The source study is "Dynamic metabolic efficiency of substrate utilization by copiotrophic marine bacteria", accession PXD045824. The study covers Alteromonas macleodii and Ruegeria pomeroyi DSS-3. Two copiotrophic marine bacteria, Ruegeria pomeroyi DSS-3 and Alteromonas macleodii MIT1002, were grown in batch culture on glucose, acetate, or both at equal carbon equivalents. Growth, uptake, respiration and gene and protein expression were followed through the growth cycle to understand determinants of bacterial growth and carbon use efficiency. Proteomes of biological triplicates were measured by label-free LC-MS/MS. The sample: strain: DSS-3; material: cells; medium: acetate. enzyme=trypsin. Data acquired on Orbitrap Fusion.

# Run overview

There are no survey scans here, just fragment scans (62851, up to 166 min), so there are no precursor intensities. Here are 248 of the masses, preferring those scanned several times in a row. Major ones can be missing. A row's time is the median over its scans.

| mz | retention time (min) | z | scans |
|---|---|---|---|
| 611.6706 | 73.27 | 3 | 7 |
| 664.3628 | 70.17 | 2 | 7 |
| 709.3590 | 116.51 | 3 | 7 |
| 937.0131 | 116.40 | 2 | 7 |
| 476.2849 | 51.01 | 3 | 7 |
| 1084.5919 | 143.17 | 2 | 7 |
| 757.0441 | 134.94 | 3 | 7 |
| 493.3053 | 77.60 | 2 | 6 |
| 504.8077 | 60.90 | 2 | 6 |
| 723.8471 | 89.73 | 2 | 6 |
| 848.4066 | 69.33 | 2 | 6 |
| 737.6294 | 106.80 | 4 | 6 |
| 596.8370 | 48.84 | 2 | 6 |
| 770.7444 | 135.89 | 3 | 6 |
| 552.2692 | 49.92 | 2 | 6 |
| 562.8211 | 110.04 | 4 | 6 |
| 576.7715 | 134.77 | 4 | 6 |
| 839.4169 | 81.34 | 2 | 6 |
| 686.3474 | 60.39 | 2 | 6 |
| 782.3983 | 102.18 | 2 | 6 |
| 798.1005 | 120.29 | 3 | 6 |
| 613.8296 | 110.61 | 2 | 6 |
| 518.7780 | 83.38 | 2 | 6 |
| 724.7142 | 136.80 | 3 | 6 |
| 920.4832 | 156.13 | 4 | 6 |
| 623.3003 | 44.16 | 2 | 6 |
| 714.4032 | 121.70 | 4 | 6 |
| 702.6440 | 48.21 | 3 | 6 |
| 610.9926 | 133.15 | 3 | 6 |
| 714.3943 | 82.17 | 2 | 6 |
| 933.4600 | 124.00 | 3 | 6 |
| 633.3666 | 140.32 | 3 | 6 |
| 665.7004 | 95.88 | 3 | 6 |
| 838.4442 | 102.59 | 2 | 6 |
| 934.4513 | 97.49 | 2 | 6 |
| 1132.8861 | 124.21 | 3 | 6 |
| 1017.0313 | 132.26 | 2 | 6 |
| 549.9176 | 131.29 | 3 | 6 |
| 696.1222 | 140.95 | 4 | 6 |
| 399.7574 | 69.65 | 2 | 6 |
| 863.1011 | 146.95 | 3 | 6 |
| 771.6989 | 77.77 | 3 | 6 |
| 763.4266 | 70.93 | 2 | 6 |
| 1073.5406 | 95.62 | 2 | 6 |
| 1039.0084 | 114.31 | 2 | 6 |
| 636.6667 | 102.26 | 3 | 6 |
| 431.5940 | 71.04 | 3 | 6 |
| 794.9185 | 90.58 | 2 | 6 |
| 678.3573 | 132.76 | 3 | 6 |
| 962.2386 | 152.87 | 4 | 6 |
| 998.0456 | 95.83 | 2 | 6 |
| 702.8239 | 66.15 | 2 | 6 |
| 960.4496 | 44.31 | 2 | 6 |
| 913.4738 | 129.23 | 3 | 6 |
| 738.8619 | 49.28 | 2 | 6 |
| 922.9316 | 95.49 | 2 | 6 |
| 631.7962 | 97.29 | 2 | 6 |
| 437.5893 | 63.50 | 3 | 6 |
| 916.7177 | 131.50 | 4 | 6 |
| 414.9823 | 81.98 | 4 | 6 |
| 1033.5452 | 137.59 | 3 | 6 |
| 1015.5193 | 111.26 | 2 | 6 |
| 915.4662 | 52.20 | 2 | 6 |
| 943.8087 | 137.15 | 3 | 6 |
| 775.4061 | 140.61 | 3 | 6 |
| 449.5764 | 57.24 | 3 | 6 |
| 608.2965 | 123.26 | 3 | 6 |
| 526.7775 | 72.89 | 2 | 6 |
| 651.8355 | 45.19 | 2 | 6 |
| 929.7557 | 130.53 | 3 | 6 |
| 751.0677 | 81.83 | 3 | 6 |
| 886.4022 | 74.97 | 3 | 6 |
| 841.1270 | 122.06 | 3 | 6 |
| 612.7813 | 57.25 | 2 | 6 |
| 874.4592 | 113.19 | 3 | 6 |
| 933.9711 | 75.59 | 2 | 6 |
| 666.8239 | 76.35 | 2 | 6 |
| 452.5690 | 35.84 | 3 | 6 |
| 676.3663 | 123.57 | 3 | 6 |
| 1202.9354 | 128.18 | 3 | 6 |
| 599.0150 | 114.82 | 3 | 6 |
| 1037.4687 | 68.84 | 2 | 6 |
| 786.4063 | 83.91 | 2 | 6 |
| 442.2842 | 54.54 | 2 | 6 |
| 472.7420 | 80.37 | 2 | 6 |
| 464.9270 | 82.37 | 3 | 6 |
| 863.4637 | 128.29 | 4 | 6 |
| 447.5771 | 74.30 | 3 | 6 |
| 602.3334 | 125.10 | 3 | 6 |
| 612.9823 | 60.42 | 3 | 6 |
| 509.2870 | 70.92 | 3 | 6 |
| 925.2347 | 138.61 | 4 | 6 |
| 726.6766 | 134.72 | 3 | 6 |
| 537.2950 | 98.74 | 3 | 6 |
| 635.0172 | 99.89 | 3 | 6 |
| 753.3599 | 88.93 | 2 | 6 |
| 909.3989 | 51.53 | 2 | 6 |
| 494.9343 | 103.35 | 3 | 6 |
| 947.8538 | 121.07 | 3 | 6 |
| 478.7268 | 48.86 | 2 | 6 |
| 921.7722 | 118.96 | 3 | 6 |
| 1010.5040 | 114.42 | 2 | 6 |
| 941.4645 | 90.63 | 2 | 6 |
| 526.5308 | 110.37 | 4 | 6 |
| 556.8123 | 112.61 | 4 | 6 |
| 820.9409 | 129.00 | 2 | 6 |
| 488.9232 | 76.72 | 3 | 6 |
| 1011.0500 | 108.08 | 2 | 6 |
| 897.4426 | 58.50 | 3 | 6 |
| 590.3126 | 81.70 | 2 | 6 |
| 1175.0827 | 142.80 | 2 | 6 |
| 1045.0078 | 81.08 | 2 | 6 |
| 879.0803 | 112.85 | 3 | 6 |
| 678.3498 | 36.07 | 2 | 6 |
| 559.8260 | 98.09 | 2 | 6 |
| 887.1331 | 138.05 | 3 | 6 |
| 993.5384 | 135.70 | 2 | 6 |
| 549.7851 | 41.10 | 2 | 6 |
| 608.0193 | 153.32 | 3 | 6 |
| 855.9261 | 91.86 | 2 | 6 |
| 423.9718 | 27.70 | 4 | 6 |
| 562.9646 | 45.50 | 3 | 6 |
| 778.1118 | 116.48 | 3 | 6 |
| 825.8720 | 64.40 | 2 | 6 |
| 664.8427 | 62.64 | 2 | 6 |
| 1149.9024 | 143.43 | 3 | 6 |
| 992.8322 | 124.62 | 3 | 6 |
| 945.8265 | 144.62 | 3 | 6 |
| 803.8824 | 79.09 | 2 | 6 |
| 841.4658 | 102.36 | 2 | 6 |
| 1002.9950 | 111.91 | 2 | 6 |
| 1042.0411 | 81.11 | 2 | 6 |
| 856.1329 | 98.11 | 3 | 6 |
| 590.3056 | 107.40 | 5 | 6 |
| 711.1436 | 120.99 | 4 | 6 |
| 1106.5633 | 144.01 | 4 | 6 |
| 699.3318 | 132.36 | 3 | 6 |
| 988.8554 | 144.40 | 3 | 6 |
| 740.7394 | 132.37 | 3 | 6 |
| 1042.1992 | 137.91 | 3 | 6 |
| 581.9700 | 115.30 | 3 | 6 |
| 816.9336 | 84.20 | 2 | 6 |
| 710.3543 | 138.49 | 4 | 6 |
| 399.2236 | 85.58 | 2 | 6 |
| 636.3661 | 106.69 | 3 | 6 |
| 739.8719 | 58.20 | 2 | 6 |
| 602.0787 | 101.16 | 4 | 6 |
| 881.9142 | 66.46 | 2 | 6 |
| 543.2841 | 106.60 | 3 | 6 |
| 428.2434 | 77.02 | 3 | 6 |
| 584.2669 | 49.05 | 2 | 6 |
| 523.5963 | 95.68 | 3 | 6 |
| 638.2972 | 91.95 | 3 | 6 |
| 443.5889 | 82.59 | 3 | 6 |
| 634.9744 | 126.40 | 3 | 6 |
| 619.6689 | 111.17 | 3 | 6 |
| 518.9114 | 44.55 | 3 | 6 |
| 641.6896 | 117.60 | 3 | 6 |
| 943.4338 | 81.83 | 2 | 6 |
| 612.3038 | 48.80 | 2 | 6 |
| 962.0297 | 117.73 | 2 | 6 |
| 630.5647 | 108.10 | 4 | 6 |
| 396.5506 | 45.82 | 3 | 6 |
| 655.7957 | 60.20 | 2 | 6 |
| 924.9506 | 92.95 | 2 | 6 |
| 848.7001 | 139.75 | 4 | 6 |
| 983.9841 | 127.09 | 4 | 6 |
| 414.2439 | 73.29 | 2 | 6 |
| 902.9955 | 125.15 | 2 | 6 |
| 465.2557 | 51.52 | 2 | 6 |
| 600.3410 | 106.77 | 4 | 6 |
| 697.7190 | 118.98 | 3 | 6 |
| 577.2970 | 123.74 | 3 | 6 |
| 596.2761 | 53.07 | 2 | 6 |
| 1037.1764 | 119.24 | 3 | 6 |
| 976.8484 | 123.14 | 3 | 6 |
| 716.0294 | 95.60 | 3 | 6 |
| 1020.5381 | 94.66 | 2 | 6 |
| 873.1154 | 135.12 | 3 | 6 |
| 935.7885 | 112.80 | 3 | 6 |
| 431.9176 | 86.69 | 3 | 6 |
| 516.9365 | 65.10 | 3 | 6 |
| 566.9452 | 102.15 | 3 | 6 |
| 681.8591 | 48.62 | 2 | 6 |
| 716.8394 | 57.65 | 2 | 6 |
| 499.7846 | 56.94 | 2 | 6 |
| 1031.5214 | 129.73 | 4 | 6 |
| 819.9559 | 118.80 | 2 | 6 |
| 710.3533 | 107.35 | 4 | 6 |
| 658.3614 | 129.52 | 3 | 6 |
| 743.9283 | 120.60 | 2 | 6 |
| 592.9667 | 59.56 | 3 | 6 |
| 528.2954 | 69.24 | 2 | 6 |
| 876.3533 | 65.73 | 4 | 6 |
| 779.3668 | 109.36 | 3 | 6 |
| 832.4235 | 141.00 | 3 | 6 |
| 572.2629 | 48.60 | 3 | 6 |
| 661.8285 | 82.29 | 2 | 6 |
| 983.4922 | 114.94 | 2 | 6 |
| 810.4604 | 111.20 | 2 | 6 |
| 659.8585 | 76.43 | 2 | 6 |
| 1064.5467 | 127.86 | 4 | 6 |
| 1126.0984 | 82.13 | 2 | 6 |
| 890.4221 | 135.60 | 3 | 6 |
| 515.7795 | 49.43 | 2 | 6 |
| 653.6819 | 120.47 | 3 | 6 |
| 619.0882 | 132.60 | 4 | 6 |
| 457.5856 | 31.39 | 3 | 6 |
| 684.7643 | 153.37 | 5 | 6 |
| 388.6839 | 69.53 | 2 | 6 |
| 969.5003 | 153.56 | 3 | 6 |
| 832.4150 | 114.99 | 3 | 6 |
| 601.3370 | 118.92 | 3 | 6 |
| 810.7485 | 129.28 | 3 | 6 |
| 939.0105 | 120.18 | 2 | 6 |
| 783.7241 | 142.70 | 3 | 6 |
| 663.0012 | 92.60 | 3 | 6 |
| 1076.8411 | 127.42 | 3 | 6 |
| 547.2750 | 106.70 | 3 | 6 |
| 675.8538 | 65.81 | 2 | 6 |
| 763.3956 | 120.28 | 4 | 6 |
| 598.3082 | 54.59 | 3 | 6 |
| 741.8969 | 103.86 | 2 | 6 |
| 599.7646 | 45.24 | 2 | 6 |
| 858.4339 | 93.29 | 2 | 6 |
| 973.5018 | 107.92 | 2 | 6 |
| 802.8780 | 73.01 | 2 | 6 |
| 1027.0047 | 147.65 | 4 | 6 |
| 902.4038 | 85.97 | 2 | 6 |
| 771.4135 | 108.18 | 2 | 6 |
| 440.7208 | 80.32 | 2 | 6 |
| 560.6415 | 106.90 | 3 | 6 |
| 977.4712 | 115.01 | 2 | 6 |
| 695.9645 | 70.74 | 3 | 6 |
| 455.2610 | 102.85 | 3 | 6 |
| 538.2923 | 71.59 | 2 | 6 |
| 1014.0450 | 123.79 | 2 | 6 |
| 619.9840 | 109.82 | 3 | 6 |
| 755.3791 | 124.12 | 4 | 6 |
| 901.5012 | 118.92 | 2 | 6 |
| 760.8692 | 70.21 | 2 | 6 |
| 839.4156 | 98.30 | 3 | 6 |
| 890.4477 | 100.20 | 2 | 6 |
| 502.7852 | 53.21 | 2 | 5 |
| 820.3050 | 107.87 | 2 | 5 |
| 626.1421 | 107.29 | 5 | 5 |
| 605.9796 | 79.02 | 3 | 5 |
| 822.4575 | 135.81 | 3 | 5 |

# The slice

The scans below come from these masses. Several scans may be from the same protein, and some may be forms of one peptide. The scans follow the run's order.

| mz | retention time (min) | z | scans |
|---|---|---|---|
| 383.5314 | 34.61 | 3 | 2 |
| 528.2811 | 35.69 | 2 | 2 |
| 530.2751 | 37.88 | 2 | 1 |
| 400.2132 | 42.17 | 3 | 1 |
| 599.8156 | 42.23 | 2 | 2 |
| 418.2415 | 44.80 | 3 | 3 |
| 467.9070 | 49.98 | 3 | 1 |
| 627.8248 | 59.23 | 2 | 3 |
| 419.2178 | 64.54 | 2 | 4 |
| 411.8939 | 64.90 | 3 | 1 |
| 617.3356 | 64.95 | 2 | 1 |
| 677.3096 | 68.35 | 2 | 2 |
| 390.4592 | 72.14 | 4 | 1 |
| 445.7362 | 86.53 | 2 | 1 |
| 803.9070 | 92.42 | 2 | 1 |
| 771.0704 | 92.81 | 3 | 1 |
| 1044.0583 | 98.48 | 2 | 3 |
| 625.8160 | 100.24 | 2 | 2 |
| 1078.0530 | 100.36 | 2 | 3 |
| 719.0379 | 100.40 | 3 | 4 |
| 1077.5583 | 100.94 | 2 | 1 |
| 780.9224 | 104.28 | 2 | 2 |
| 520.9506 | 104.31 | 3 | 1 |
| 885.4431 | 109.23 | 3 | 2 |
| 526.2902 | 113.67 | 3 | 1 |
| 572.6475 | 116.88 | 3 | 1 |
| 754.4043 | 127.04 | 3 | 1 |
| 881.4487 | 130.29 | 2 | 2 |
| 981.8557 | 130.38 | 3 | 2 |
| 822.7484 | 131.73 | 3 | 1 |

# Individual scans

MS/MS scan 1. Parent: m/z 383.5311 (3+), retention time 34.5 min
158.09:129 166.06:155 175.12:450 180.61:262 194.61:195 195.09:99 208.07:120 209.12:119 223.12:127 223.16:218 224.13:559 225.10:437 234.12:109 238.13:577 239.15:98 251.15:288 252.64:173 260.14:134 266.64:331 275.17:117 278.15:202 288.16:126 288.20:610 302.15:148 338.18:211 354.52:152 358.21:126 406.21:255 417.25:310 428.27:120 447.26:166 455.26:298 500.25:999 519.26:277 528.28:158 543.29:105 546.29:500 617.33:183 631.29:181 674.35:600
Peptide candidates:
1) SHLHGAEELR: very strong
Ion assignments: y1 (175.12), y2 (288.20), y3 (417.25), y4 (546.29), y5 (617.33), y6 (674.35), y7++ (406.21), y9+++ (354.52), b2 (225.10), b3 (338.18), b4++ (238.13), b5++ (266.64), b6++ (302.15), y1-NH3 (158.09), y4-H2O (528.28), int HG (195.09), int HL-CO (223.16), int HL (251.15)
Looks chimeric with: VREDMPM[Oxidation]GAK (3+, m/z 383.85): y3 (275.17), b4 (500.25), y5 (519.26), b5 (631.29)

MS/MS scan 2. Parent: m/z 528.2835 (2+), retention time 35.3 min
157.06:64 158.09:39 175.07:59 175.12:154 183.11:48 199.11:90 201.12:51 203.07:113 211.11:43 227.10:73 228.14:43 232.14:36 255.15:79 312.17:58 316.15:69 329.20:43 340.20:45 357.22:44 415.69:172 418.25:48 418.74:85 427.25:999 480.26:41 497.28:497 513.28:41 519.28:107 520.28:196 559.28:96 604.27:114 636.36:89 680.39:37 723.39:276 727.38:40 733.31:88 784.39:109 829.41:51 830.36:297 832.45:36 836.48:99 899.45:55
Peptide candidates:
1) SDLSRPAGPR: very strong
Ion assignments: y1 (175.12), y3 (329.20), y5 (497.28), y8++ (427.25), b2 (203.07), b3 (316.15), b5 (559.28), b7 (727.38), b8 (784.39), y1-NH3 (158.09), y2-NH3 (255.15), y3-NH3 (312.17), y5-NH3 (480.26), y6-NH3 (636.36), y7-NH3 (723.39), y8-NH3 (836.48), y8-H2O++ (418.25), y8-NH3++ (418.74), a2 (175.07), prec-H2O++ (519.28), int LS-H2O (183.11), int LS (201.12), int LSR (357.22)

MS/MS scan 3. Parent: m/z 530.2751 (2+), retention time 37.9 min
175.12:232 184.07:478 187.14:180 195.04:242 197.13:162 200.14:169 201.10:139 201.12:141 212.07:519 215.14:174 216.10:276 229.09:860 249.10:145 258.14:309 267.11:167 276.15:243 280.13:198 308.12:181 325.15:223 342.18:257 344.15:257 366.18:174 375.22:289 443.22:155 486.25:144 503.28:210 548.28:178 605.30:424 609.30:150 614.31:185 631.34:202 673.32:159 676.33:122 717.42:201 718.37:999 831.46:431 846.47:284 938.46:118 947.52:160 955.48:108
Peptide candidates:
1) NNLSQQVEK: very strong
Ion assignments: y2 (276.15), y3 (375.22), y4 (503.28), y5 (631.34), y6 (718.37), y7 (831.46), b2 (229.09), b3 (342.18), y2-H2O (258.14), y4-NH3 (486.25), y5-NH3 (614.31), b2-NH3 (212.07), b3-NH3 (325.15), a2 (201.10), int LS (201.12), int SQ (216.10), int SQQ (344.15), int NLSQ (443.22)
Looks chimeric with: EHVTVNAGTAGGGGTTR (3+, m/z 528.93): y1 (175.12), b2 (267.11), b3 (366.18), y6 (548.28), y7 (605.30), y8 (676.33)

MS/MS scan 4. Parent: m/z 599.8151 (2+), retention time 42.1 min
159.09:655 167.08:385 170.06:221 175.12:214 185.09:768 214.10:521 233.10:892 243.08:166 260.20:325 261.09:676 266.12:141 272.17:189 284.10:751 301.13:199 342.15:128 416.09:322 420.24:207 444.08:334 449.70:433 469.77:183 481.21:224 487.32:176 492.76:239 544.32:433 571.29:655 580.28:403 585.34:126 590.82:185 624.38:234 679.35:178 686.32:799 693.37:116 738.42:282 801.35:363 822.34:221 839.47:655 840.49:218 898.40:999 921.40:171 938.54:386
Peptide candidates:
1) EMVTNHQVIK: very strong
Ion assignments: y2 (260.20), y4 (487.32), y5 (624.38), y6 (738.42), y7 (839.47), y7++ (420.24), y8 (938.54), y8++ (469.77), b2 (261.09), b2-H2O (243.08), b3-H2O (342.15), a2 (233.10), prec-H2O++ (590.82), int TNHQ (481.21)
Looks chimeric with: WNPDDGQNPR (2+, m/z 599.77): y1 (175.12), y2 (272.17), b2 (301.13), y5 (571.29), y6 (686.32), y7 (801.35), y8 (898.40)

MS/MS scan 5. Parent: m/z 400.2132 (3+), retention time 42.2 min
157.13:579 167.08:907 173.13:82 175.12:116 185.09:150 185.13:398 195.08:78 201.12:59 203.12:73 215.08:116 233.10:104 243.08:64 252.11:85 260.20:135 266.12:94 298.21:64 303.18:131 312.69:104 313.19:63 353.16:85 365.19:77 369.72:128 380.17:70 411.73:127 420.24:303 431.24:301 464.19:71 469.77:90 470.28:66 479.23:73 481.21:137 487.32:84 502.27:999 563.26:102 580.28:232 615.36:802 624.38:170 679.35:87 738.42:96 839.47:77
The same neutral mass as scan 4, at another charge and at about the same time. Recurring here: that scan's y2, y4, y5, y6, y7, y7++ and y8++.
Peptide candidates:
1) EMVTNHQVIK: very strong
Ion assignments: y2 (260.20), y4 (487.32), y5 (624.38), y5++ (312.69), y6 (738.42), y6++ (369.72), y7 (839.47), y7++ (420.24), y8++ (469.77), y7-NH3++ (411.73), b2-H2O (243.08), a2 (233.10)
Looks chimeric with: ALIAQAGR (2+, m/z 400.24): y1 (175.12), b2 (185.13), b3 (298.21), y3 (303.18), y4 (431.24), y5 (502.27), y6 (615.36)

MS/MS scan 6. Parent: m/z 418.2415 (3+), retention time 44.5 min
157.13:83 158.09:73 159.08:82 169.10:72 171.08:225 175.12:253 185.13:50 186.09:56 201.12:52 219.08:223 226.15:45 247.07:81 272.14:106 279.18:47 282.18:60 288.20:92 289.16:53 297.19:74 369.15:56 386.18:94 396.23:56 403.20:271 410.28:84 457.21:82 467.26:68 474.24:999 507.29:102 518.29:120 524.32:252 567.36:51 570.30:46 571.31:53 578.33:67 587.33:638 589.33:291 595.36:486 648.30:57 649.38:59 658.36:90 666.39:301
Peptide candidates:
1) KPALNAAIANNR: very strong
Ion assignments: y1 (175.12), y2 (289.16), y3 (403.20), y4 (474.24), y5 (587.33), y6 (658.36), b2 (226.15), b3 (297.19), b4 (410.28), b5 (524.32), b6 (595.36), b7 (666.39), y1-NH3 (158.09), y2-NH3 (272.14), y3-NH3 (386.18), y4-NH3 (457.21), y5-NH3 (570.30), b3-H2O (279.18), b5-NH3 (507.29), b6-NH3 (578.33), a6 (567.36), int AL-CO (157.13), int PA (169.10), int AL (185.13), int NA (186.09), int PAL (282.18), int PALN (396.23), int PALNA (467.26)

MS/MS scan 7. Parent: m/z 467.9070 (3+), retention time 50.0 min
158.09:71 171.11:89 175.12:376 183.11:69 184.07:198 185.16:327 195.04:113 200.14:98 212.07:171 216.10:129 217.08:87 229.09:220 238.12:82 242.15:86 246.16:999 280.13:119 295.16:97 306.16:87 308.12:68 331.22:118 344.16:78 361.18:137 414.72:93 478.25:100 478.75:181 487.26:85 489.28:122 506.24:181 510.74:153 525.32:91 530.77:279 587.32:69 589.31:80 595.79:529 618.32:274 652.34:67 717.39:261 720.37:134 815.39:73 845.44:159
Against scan 3, the neutral mass is about 342.16 Da heavier. The peaks in common include scan 3's b2. Shifted by that mass: that scan's y2 to 618.32 (y5 here), y3 to 717.39 (y6 here), y4 to 845.44 (y7 here).
Peptide candidates:
1) NNLSQQVEKDAR: very strong
Ion assignments: y1 (175.12), y2 (246.16), y3 (361.18), y4 (489.28), y5 (618.32), y6 (717.39), y7 (845.44), y8++ (487.26), y9++ (530.77), y10++ (587.32), b2 (229.09), y1-NH3 (158.09), y3-NH3 (344.16), y7-NH3++ (414.72), y8-H2O++ (478.25), y8-NH3++ (478.75), b2-NH3 (212.07), int SQ (216.10)

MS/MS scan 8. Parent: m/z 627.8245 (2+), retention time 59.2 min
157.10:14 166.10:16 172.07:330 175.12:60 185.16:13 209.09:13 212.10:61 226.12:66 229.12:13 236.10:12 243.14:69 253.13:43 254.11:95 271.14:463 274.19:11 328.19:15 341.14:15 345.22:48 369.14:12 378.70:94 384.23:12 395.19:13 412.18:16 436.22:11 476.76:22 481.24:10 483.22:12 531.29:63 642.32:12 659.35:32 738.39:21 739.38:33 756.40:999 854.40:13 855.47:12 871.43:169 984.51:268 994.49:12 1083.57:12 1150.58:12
Peptide candidates:
1) NGVLDPQGEAVR: very strong
Ion assignments: y1 (175.12), y2 (274.19), y3 (345.22), y5 (531.29), y6 (659.35), y7 (756.40), y7++ (378.70), y8 (871.43), y8++ (436.22), y9 (984.51), y10 (1083.57), b2 (172.07), b3 (271.14), b4 (384.23), y6-NH3 (642.32), y7-H2O (738.39), y7-NH3 (739.38), y8-NH3 (854.40), b3-H2O (253.13), b3-NH3 (254.11), b5-H2O (481.24), a3 (243.14), int GV (157.10), int PQ (226.12), int LD (229.12), int VLD (328.19), int DPQ (341.14), int PQGE (412.18), int PQGEA (483.22)

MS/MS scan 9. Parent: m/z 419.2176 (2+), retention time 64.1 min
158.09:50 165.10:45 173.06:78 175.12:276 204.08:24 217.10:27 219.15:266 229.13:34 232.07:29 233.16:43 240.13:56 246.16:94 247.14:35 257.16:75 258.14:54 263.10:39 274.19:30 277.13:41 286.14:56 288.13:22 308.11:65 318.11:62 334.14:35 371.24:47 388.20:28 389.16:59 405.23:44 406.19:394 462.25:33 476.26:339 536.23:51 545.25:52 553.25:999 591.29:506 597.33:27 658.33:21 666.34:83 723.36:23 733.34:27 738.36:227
Peptide candidates:
1) VFDAMVR: very strong
Ion assignments: y1 (175.12), y2 (274.19), y3 (405.23), y4 (476.26), y5 (591.29), y6 (738.36), b2 (247.14), y1-NH3 (158.09), y2-NH3 (257.16), y3-NH3 (388.20), a2 (219.15), int FD (263.10), int DAM (318.11), int FDA (334.14)
Looks chimeric with: DGLFC[Carbamidomethyl]AR (2+, m/z 419.70): b2 (173.06), y2 (246.16), b3 (286.14), y3 (406.19), y4 (553.25), y5 (666.34), y6 (723.36)

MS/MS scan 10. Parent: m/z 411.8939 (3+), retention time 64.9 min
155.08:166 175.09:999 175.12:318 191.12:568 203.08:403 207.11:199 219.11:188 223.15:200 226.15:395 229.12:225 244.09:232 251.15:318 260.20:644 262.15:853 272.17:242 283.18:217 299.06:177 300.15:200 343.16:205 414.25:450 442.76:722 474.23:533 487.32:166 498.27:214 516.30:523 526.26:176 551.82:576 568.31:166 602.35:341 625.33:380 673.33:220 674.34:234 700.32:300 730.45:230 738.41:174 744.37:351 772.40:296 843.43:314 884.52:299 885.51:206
Peptide candidates:
1) MAFGPKDQVLK: very strong
Ion assignments: y2 (260.20), y4 (487.32), y5 (602.35), y6 (730.45), y7++ (414.25), y8 (884.52), y8++ (442.76), y9++ (516.30), y10++ (551.82), b2 (203.08), a2 (175.09), int GPK (283.18), int DQV (343.16), int PKDQV (568.31)

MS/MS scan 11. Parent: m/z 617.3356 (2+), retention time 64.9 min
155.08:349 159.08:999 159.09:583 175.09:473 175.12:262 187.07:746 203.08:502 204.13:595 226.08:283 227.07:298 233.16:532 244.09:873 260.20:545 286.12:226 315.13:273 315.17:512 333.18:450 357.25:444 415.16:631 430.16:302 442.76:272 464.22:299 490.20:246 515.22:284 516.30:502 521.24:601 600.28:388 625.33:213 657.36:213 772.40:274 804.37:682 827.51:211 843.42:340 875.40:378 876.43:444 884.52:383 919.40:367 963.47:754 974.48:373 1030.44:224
Same neutral mass as scan 10, in a different charge state and at about the same time. Recurring here: that scan's b2, y2, y8, y8++ and y9++.
Peptide candidates:
1) MAFGPKDQVLK: very strong
Ion assignments: y2 (260.20), y7 (827.51), y8 (884.52), y8++ (442.76), y9++ (516.30), b2 (203.08), b8 (875.40), b9 (974.48), a2 (175.09)
Looks chimeric with: GEQDWPGMEGK (2+, m/z 617.26): b2 (187.07), y2 (204.13), b3 (315.13), y3 (333.18), b4 (430.16), y4 (464.22), y5 (521.24), y7 (804.37), y8 (919.40)

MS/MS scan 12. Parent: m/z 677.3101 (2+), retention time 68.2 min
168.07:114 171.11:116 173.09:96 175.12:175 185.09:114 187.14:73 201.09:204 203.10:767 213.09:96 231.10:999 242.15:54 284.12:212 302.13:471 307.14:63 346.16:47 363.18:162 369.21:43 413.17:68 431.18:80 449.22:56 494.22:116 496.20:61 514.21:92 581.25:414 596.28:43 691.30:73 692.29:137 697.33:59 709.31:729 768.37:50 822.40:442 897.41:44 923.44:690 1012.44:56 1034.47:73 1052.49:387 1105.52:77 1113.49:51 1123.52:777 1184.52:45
Peptide candidates:
1) TEAETIQSMGMR: very strong
Ion assignments: y1 (175.12), y3 (363.18), y4 (494.22), y5 (581.25), y6 (709.31), y7 (822.40), y8 (923.44), y9 (1052.49), y10 (1123.52), b2 (231.10), b3 (302.13), b4 (431.18), y3-NH3 (346.16), y6-H2O (691.30), y6-NH3 (692.29), y9-H2O (1034.47), y10-H2O (1105.52), b2-H2O (213.09), b3-H2O (284.12), b4-H2O (413.17), b5-H2O (514.21), a2 (203.10), int EA-CO (173.09), int EA (201.09)
Looks chimeric with: GIATDEATFAAC[Carbamidomethyl]K (2+, m/z 677.82): b2 (171.11), b3 (242.15), y2 (307.14), y4 (449.22), y5 (596.28), y6 (697.33), y7 (768.37), y8 (897.41), y9 (1012.44), y10 (1113.49), y11 (1184.52)

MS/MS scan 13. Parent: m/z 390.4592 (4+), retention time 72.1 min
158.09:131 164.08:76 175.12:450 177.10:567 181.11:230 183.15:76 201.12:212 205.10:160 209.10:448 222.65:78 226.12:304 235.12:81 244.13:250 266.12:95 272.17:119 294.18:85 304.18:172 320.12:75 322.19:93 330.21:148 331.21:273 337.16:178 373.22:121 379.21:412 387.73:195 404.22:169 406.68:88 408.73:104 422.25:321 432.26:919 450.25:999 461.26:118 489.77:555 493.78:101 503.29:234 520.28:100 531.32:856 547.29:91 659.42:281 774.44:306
Peptide candidates:
1) HALGAMGFDKVTGVR: very strong
Ion assignments: y1 (175.12), y3 (331.21), y4 (432.26), y5 (531.32), y6 (659.42), y6++ (330.21), y7 (774.44), y7++ (387.73), y8++ (461.26), y9++ (489.77), b2 (209.10), b3 (322.19), b4 (379.21), b5 (450.25), y1-NH3 (158.09), b3-H2O (304.18), a2 (181.11), a5 (422.25), prec+++ (520.28), int GF-CO (177.10), int VT (201.12), int GF (205.10), int DK (244.13), int GFD (320.12)

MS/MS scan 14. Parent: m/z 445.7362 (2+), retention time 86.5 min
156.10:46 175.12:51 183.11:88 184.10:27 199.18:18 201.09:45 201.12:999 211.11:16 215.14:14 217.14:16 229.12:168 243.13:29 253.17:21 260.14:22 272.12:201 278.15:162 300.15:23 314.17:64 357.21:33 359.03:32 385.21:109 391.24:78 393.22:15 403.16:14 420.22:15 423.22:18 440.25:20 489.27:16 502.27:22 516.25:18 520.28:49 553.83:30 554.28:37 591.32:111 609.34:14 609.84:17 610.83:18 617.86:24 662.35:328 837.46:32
Peptide candidates:
1) DLAAELMK: very strong
Ion assignments: y2 (278.15), y3 (391.24), y4 (520.28), y5 (591.32), y6 (662.35), b2 (229.12), b3 (300.15), y2-H2O (260.14), y4-H2O (502.27), b2-H2O (211.11), a2 (201.12), int AE (201.09), int EL-CO (215.14), int EL (243.13), int AAE (272.12), int AEL (314.17), int LAAE (385.21)

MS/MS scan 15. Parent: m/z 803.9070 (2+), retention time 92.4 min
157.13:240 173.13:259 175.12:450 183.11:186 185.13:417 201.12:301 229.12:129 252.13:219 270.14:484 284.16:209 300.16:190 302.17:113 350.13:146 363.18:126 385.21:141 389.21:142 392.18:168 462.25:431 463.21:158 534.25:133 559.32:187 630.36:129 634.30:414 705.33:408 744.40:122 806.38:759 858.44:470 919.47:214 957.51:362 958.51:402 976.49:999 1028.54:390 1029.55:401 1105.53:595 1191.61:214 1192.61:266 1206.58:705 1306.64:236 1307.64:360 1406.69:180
Peptide candidates:
1) VTSLTEGLTAGDVMGR: very strong
Ion assignments: y1 (175.12), y3 (363.18), y4 (462.25), y6 (634.30), y7 (705.33), y8 (806.38), y9 (919.47), y10 (976.49), y11 (1105.53), y12 (1206.58), y14 (1406.69), b2 (201.12), b2-H2O (183.11), b3-H2O (270.14), a2 (173.13), int TSL-H2O (284.16), int EGL (300.16), int TSL (302.17)
Looks chimeric with: LAIDYAVNNAGIVDR (2+, m/z 802.42): b2 (185.13), y3 (389.21), y5 (559.32), y6 (630.36), y7 (744.40), y8 (858.44), y9 (957.51), y10 (1028.54), y11 (1191.61), y12 (1306.64)

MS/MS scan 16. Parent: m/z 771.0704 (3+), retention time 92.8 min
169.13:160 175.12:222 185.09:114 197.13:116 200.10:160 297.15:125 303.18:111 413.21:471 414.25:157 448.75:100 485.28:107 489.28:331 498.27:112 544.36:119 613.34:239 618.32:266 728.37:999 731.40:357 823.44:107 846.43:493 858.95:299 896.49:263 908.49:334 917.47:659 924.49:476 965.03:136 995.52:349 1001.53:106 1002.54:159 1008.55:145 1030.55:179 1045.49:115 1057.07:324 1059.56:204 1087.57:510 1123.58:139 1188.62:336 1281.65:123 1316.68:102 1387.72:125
Peptide candidates:
1) RSAVAQDPVAQTGLADLESVQR: very strong
Ion assignments: y1 (175.12), y2 (303.18), y4 (489.28), y5 (618.32), y6 (731.40), y7 (846.43), y8 (917.47), y9 (1030.55), y10 (1087.57), y11 (1188.62), y12 (1316.68), y13 (1387.72), b5 (485.28), b6 (613.34), b7 (728.37), b8++ (413.21), b9 (924.49), b10 (995.52), b10++ (498.27), b11 (1123.58), b13 (1281.65), a9 (896.49), int PV-CO (169.13), int PV (197.13), int AQ (200.10)

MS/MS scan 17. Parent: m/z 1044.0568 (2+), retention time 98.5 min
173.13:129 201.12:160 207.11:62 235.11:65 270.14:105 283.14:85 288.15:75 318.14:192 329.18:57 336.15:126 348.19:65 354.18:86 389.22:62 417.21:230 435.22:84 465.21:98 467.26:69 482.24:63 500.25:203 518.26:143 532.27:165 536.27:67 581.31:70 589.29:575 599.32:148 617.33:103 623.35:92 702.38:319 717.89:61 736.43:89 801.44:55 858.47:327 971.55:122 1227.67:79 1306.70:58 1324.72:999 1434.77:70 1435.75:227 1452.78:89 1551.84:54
Peptide candidates:
1) TVSFTVQPGQAIGVIGPSGSGK: very strong
Ion assignments: y4 (348.19), y6 (532.27), y7 (589.29), y8 (702.38), y9 (801.44), y10 (858.47), y11 (971.55), y14 (1227.67), y15 (1324.72), y16 (1452.78), y17 (1551.84), b2 (201.12), b3 (288.15), b4 (435.22), b5 (536.27), y15-H2O (1306.70), y16-H2O (1434.77), y16-NH3 (1435.75), y16-H2O++ (717.89), b3-H2O (270.14), b4-H2O (417.21), b5-H2O (518.26), b6-H2O (617.33), a2 (173.13), int SF-CO (207.11), int SF (235.11), int QPG (283.14), int SFT-H2O (318.14), int TVQ (329.18), int SFT (336.15), int PGQA (354.18), int PGQAI (467.26)

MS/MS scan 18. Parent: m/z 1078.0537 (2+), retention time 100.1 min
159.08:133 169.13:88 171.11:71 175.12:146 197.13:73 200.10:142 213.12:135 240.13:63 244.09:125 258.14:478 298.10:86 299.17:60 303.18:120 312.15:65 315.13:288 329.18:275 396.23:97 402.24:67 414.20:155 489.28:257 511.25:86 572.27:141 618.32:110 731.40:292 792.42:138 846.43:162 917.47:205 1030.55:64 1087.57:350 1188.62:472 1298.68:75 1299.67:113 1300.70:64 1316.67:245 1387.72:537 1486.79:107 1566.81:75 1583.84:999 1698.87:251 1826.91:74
Compared with scan 16, this peptide measures about 156.10 Da lighter. Shared peaks include that scan's y6, y7, y8, y9, y10, y11, y12 and y13. Moved by the same mass: that scan's b5 to 329.18 (b4 here), b7 to 572.27 (b6 here).
Peptide candidates:
1) SAVAQDPVAQTGLADLESVQR: very strong
Ion assignments: y1 (175.12), y2 (303.18), y3 (402.24), y4 (489.28), y5 (618.32), y6 (731.40), y7 (846.43), y8 (917.47), y9 (1030.55), y10 (1087.57), y11 (1188.62), y12 (1316.67), y13 (1387.72), y14 (1486.79), y15 (1583.84), y15++ (792.42), y16 (1698.87), y17 (1826.91), b2 (159.08), b3 (258.14), b4 (329.18), b6 (572.27), y12-H2O (1298.68), y15-NH3 (1566.81), b3-H2O (240.13), int PV-CO (169.13), int AV (171.11), int PV (197.13), int AQ (200.10), int QD (244.09), int VAQ (299.17), int DPV (312.15), int AQD (315.13), int PVAQ (396.23), int VAQD (414.20)

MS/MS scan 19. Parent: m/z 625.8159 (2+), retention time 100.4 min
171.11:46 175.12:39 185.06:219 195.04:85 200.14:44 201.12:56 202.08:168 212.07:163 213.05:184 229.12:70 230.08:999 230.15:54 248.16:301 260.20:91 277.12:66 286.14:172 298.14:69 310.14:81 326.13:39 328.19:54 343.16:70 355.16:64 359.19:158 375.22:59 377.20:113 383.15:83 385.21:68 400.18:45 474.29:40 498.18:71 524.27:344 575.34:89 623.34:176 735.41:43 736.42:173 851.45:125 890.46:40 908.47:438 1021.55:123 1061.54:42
Peptide candidates:
1) DNLGDLVFETK: very strong
Ion assignments: y2 (248.16), y3 (377.20), y4 (524.27), y5 (623.34), y6 (736.42), y7 (851.45), y8 (908.47), y9 (1021.55), b2 (230.08), b3 (343.16), b4 (400.18), y2-H2O (230.15), y3-H2O (359.19), y8-H2O (890.46), b2-H2O (212.07), b2-NH3 (213.05), b3-NH3 (326.13), b4-NH3 (383.15), b5-NH3 (498.18), a2 (202.08), int DL-CO (201.12), int DL (229.12), int FE (277.12), int DLV (328.19), int GDLV (385.21)
Looks chimeric with: VADNITAMSDGNLTVDLK (3+, m/z 626.32): b2 (171.11), y2 (260.20), b3 (286.14), y3 (375.22), y4 (474.29), y5 (575.34), y10 (1061.54)

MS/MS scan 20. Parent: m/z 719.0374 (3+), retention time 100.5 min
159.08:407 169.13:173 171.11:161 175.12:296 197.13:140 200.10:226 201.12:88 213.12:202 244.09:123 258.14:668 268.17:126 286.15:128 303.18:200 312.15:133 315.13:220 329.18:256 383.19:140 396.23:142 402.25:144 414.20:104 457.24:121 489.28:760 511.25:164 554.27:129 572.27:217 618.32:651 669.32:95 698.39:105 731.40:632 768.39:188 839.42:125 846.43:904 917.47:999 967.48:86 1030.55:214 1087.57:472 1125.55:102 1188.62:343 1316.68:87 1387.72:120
Same neutral mass as scan 18, in a different charge state and at about the same time. The peaks in common include scan 18's y6, y7, y8, y9, y10, y11, y12 and y13.
Peptide candidates:
1) SAVAQDPVAQTGLADLESVQR: very strong
Ion assignments: y1 (175.12), y2 (303.18), y3 (402.25), y4 (489.28), y5 (618.32), y6 (731.40), y7 (846.43), y8 (917.47), y9 (1030.55), y10 (1087.57), y11 (1188.62), y12 (1316.68), y13 (1387.72), b2 (159.08), b3 (258.14), b4 (329.18), b5 (457.24), b6 (572.27), b7 (669.32), b8 (768.39), b9 (839.42), b10 (967.48), b12 (1125.55), y2-NH3 (286.15), int PV-CO (169.13), int AV (171.11), int PV (197.13), int AQ (200.10), int QD (244.09), int PVA (268.17), int DPV (312.15), int AQD (315.13), int DPVA (383.19), int PVAQ (396.23), int VAQD (414.20)

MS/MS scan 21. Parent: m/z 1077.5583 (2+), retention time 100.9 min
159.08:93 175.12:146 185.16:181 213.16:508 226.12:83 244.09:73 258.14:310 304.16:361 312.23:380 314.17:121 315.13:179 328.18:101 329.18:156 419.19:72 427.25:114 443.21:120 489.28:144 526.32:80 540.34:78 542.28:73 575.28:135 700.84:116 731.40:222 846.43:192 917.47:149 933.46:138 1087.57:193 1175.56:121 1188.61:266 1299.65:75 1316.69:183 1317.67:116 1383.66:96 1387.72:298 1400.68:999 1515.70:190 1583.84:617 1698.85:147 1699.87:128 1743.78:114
Peptide candidates:
1) VLVVDLDPQGNASTGLGVDER: very strong
Ion assignments: y1 (175.12), y2 (304.16), y3 (419.19), y5 (575.28), y8 (846.43), y9 (933.46), y12 (1175.56), y14 (1400.68), y14++ (700.84), y15 (1515.70), b2 (213.16), b3 (312.23), b5 (526.32), a2 (185.16), int PQ (226.12), int VVD (314.17), int VDL (328.18), int LVVD (427.25), int VDLD (443.21)
Looks chimeric with: SAVAQDPVAQTGLADLESVQR (2+, m/z 1078.05): b2 (159.08), b3 (258.14), b4 (329.18), y4 (489.28), y6 (731.40), y8 (917.47), y10 (1087.57), y11 (1188.61), y12 (1316.69), y13 (1387.72), y15 (1583.84)

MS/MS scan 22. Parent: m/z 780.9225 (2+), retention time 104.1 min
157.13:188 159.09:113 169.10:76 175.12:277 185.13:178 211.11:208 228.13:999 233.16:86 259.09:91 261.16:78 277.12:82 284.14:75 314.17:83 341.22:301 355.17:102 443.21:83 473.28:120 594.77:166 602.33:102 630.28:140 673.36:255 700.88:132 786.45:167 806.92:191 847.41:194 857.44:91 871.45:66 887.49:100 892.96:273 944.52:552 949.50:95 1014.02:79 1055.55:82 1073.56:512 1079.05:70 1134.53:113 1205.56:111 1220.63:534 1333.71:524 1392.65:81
Peptide candidates:
1) VQLFEGTIAENIAR: very strong
Ion assignments: y1 (175.12), y4 (473.28), y5 (602.33), y6 (673.36), y7 (786.45), y8 (887.49), y9 (944.52), y10 (1073.56), y11 (1220.63), y12 (1333.71), b2 (228.13), b3 (341.22), y10-H2O (1055.55), b2-NH3 (211.11), b8-NH3 (871.45), int IA-CO (157.13), int IA (185.13), int LF-CO (233.16), int LF (261.16), int FE (277.12), int IAE (314.17)

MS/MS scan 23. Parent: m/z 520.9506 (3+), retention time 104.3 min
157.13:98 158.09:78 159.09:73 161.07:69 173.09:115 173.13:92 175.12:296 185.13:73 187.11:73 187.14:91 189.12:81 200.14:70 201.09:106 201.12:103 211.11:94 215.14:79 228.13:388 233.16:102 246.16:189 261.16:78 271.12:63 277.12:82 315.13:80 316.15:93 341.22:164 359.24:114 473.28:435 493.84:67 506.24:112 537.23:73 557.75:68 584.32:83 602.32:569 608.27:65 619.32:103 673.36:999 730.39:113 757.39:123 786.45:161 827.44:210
Same neutral mass as scan 22, at another charge and at about the same time. Shared peaks include that scan's b2, b3, y1, y4, y5, y6 and y7.
Peptide candidates:
1) VQLFEGTIAENIAR: very strong
Ion assignments: y1 (175.12), y2 (246.16), y3 (359.24), y4 (473.28), y5 (602.32), y6 (673.36), y7 (786.45), b2 (228.13), b3 (341.22), y1-NH3 (158.09), y5-H2O (584.32), b2-NH3 (211.11), b7-H2O (757.39), a2 (200.14), int IA-CO (157.13), int AE-CO (173.09), int IA (185.13), int TI-CO (187.14), int AE (201.09), int TI (215.14), int LF-CO (233.16), int LF (261.16), int FE (277.12), int AEN (315.13)

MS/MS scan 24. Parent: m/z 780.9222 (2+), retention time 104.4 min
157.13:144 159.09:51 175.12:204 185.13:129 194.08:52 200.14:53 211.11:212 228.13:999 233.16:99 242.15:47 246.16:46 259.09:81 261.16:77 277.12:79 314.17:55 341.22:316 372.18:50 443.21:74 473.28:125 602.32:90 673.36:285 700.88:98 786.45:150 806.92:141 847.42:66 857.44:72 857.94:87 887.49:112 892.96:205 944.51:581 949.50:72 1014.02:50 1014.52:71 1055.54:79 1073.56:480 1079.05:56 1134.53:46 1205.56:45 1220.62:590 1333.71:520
Same neutral mass as scan 23, at another charge and at about the same time. Shared peaks include scan 23's b2, b3, y1, y2, y4, y5, y6 and y7.
Peptide candidates:
1) VQLFEGTIAENIAR: very strong
Ion assignments: y1 (175.12), y2 (246.16), y4 (473.28), y5 (602.32), y6 (673.36), y7 (786.45), y8 (887.49), y9 (944.51), y10 (1073.56), y11 (1220.62), y12 (1333.71), b2 (228.13), b3 (341.22), y10-H2O (1055.54), b2-NH3 (211.11), a2 (200.14), int IA-CO (157.13), int IA (185.13), int LF-CO (233.16), int QL (242.15), int LF (261.16), int FE (277.12), int IAE (314.17)

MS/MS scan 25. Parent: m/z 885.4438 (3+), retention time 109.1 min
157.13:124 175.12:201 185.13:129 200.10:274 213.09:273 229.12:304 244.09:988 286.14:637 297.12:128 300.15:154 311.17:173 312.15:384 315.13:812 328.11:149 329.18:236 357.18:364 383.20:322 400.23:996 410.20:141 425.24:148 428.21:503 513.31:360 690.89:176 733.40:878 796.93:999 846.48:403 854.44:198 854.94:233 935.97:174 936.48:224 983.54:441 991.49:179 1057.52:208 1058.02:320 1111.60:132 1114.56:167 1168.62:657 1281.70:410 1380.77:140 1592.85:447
Peptide candidates:
1) LDGAALDQYDPDVLGQHIGYLPQR: very strong
Ion assignments: y1 (175.12), y3 (400.23), y4 (513.31), y6 (733.40), y7 (846.48), y8 (983.54), y9 (1111.60), y10 (1168.62), y11 (1281.70), y12 (1380.77), y12++ (690.89), y14 (1592.85), y14++ (796.93), y15++ (854.44), y16++ (935.97), y18++ (1057.52), b2 (229.12), b3 (286.14), b4 (357.18), b5 (428.21), y17-NH3++ (991.49), b5-H2O (410.20), a4 (329.18), int AL-CO (157.13), int AL (185.13), int GAA (200.10), int DP (213.09), int DQ (244.09), int ALD (300.15), int PDV (312.15), int DGAA (315.13), int DPD (328.11), int PDVL (425.24), y15++ iso1 (854.94), y16++ iso1 (936.48), y18++ iso1 (1058.02)

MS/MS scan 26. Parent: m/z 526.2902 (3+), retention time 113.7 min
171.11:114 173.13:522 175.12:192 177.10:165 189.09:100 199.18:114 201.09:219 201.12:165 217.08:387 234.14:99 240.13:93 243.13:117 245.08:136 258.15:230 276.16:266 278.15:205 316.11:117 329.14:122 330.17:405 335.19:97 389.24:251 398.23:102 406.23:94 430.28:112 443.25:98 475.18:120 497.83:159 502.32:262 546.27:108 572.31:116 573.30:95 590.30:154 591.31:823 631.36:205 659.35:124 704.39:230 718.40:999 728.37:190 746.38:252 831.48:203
Peptide candidates:
1) SLKGWSSLSELLEK: very strong
Ion assignments: y2 (276.16), y3 (389.24), y4 (502.32), y5 (631.36), y6 (718.40), y7 (831.48), b2 (201.12), b5 (572.31), b6 (659.35), b7 (746.38), y2-H2O (258.15), b5-NH3++ (278.15), b7-H2O (728.37), a2 (173.13), int SE-CO (189.09), int SE (217.08), int EL (243.13), int LSE (330.17), int LSEL (443.25)
Looks chimeric with: EYAELVGLIGQATSK (3+, m/z 526.95): y2 (234.14), y3 (335.19), y4 (406.23), y6 (591.31), y7 (704.39)

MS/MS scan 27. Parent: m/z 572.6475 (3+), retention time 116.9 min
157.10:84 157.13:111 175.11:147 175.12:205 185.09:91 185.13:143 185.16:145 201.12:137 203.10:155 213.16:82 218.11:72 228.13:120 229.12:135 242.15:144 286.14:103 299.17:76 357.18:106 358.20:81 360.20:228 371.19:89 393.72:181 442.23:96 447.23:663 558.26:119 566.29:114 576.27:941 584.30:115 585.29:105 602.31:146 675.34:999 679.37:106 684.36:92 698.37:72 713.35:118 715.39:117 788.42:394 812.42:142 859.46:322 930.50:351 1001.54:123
Peptide candidates:
1) TTTAINLAAALVESGQR: very strong
Ion assignments: y1 (175.12), y3 (360.20), y4 (447.23), y5 (576.27), y6 (675.34), y7 (788.42), y8 (859.46), y9 (930.50), y10 (1001.54), b2 (203.10), b6 (602.31), b7 (715.39), y5-H2O (558.26), b2-H2O (185.09), b3-H2O (286.14), b4-H2O (357.18), b6-H2O (584.30), b7-NH3 (698.37), a2 (175.11), int AI-CO (157.13), int AI (185.13), int LV-CO (185.16), int VE-CO (201.12), int LV (213.16), int IN (228.13), int VE (229.12), int AIN (299.17)
Looks chimeric with: GALEAAAEVLAAG (2+, m/z 571.81): y3 (218.11), b3 (242.15), b4 (371.19), b5 (442.23), b8 (713.35), b9 (812.42)

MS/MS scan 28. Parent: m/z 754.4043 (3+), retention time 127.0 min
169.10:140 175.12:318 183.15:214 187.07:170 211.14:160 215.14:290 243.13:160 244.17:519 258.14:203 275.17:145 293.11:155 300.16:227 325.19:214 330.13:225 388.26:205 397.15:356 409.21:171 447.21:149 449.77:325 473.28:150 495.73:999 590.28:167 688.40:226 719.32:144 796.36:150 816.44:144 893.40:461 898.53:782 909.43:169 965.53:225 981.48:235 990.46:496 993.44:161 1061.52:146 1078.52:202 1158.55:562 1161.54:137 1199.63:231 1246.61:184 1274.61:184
Peptide candidates:
1) ELTTYELLVDDAPLNSVIQK: strong
Ion assignments: y2 (275.17), y3 (388.26), y4++ (244.17), y6 (688.40), y8 (898.53), y8++ (449.77), y11 (1199.63), b2 (243.13), y2-NH3 (258.14), b5-H2O (590.28), b6-H2O (719.32), b11-H2O (1274.61), a2 (215.14), int PLN (325.19), int VDD (330.13)

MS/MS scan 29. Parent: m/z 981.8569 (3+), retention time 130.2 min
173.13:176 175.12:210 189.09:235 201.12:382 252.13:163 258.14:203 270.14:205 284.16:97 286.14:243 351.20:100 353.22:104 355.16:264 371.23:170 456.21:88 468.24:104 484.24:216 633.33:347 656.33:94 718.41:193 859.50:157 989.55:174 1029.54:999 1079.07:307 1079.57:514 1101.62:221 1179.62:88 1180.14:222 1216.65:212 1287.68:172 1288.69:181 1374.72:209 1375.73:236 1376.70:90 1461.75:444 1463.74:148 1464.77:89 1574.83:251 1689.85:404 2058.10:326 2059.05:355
Peptide candidates:
1) TSIDGLSIVPATVDLSSADIELISNEKR: strong
Ion assignments: y1 (175.12), y5 (633.33), y7 (859.50), y9 (1101.62), y10 (1216.65), y11 (1287.68), y12 (1374.72), y13 (1461.75), y14 (1574.83), y15 (1689.85), y19 (2058.10), y19++ (1029.54), y20++ (1079.07), b2 (189.09), b3-H2O (284.16), b5-H2O (456.21), b7-H2O (656.33), b27-NH3++ (1376.70), int SI-CO (173.13), int SI (201.12), int PAT-H2O (252.13), int EK (258.14), int PAT (270.14), int IDG (286.14), int GLSI (371.23), int PATVD (484.24), y20++ iso1 (1079.57), y11 iso1 (1288.69), y12 iso1 (1375.73)

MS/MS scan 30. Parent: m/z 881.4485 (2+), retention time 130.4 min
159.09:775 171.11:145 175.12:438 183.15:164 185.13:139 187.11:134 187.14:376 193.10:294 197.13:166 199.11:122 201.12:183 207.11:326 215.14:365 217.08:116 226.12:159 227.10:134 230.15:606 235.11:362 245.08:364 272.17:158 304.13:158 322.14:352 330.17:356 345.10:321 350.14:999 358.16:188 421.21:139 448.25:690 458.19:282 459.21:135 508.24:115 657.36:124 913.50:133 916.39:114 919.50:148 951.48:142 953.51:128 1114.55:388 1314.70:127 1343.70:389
Peptide candidates: no peptide assigned

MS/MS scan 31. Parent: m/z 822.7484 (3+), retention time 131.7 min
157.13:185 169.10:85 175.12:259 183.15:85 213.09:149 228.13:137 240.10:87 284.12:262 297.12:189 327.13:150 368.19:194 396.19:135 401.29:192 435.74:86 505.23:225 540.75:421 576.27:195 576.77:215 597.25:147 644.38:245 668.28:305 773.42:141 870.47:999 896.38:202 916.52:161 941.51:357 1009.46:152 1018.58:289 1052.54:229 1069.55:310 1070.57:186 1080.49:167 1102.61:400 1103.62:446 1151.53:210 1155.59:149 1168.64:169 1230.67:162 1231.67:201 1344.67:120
Peptide candidates:
1) ADC[Carbamidomethyl]HLAPMIAAFVQAPEGADLLR: very strong
Ion assignments: y1 (175.12), y3 (401.29), y6 (644.38), y7 (773.42), y8 (870.47), y8++ (435.74), y9 (941.51), y10 (1069.55), y11 (1168.64), b5 (597.25), b6 (668.28), b8 (896.38), b9 (1009.46), b9++ (505.23), b10 (1080.49), b10++ (540.75), b11 (1151.53), b11++ (576.27), y10-NH3 (1052.54), int AP (169.10), int VQ (228.13), int PEG (284.12), b11++ iso1 (576.77)

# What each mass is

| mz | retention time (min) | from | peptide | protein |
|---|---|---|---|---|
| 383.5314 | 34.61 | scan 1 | SHLHGAEELR | Type I secretion system ATPase (Q5LM36) |
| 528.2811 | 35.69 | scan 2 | SDLSRPAGPR | parA |
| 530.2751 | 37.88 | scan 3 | NNLSQQVEK | parA |
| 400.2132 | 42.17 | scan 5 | EMVTNHQVIK | Type I secretion system ATPase (Q5LM36) |
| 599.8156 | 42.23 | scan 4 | EMVTNHQVIK | Type I secretion system ATPase (Q5LM36) |
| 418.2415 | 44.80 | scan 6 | KPALNAAIANNR | Type I secretion system ATPase (Q5LM36) |
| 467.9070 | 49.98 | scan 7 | NNLSQQVEKDAR | parA |
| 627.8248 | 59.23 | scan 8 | NGVLDPQGEAVR | purS |
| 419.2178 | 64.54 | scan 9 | VFDAMVR | Type I secretion system ATPase (Q5LM36) |
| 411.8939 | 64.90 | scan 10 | MAFGPKDQVLK | Type I secretion system ATPase (Q5LM36) |
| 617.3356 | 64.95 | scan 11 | MAFGPKDQVLK | Type I secretion system ATPase (Q5LM36) |
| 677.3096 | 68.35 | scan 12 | TEAETIQSMGMR | Type I secretion system ATPase (Q5LM36) |
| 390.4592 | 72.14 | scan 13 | HALGAMGFDKVTGVR | purS |
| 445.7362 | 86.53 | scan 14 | DLAAELMK | parA |
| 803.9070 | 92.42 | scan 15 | VTSLTEGLTAGDVMGR | Type I secretion system ATPase (Q5LM36) |
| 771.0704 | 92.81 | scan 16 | RSAVAQDPVAQTGLADLESVQR | Type I secretion system ATPase (Q5LM36) |
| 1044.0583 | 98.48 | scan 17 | TVSFTVQPGQAIGVIGPSGSGK | Type I secretion system ATPase (Q5LM36) |
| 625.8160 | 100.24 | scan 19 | DNLGDLVFETK | parA |
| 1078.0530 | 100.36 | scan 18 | SAVAQDPVAQTGLADLESVQR | Type I secretion system ATPase (Q5LM36) |
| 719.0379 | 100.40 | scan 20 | SAVAQDPVAQTGLADLESVQR | Type I secretion system ATPase (Q5LM36) |
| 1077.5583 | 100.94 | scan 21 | VLVVDLDPQGNASTGLGVDER | parA |
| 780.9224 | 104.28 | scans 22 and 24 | VQLFEGTIAENIAR | Type I secretion system ATPase (Q5LM36) |
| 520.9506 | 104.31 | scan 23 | VQLFEGTIAENIAR | Type I secretion system ATPase (Q5LM36) |
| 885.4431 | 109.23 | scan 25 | LDGAALDQYDPDVLGQHIGYLPQR | Type I secretion system ATPase (Q5LM36) |
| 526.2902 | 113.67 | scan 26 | SLKGWSSLSELLEK | Type I secretion system ATPase (Q5LM36) |
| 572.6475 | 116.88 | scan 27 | TTTAINLAAALVESGQR | parA |
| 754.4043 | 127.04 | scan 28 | ELTTYELLVDDAPLNSVIQK | parA |
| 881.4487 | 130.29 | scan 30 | unknown | - |
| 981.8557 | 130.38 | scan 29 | TSIDGLSIVPATVDLSSADIELISNEKR | parA |
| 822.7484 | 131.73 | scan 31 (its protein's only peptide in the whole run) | ADC[Carbamidomethyl]HLAPMIAAFVQAPEGADLLR | Glutathione S-transferase family protein (Q5LNJ6) (rests on one peptide) |

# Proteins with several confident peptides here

- Scans 1, 4, 5, 6, 9, 10, 11, 12, 15, 16, 17, 18, 20, 22, 23, 24, 25 and 26: 13 peptides of Type I secretion system ATPase (SPO3728, Q5LM36). These scans cover residues 5-14, 101-129, 183-194, 204-215, 227-242, 303-316, 352-373, 393-430 and 548-568 of its 577 residues.
- Scans 2, 3, 7, 14, 19, 21, 27, 28 and 29: 9 peptides of Chromosome partitioning protein ParA (parA, Q5LWF1). These scans cover residues 2-11, 25-110, 199-221 and 253-260 of its 267 residues.
- Scans 8 and 13: 2 peptides of Phosphoribosylformylglycinamidine synthase subunit PurS (purS, Q5LS80). These scans cover residues 11-37 of its 76 residues.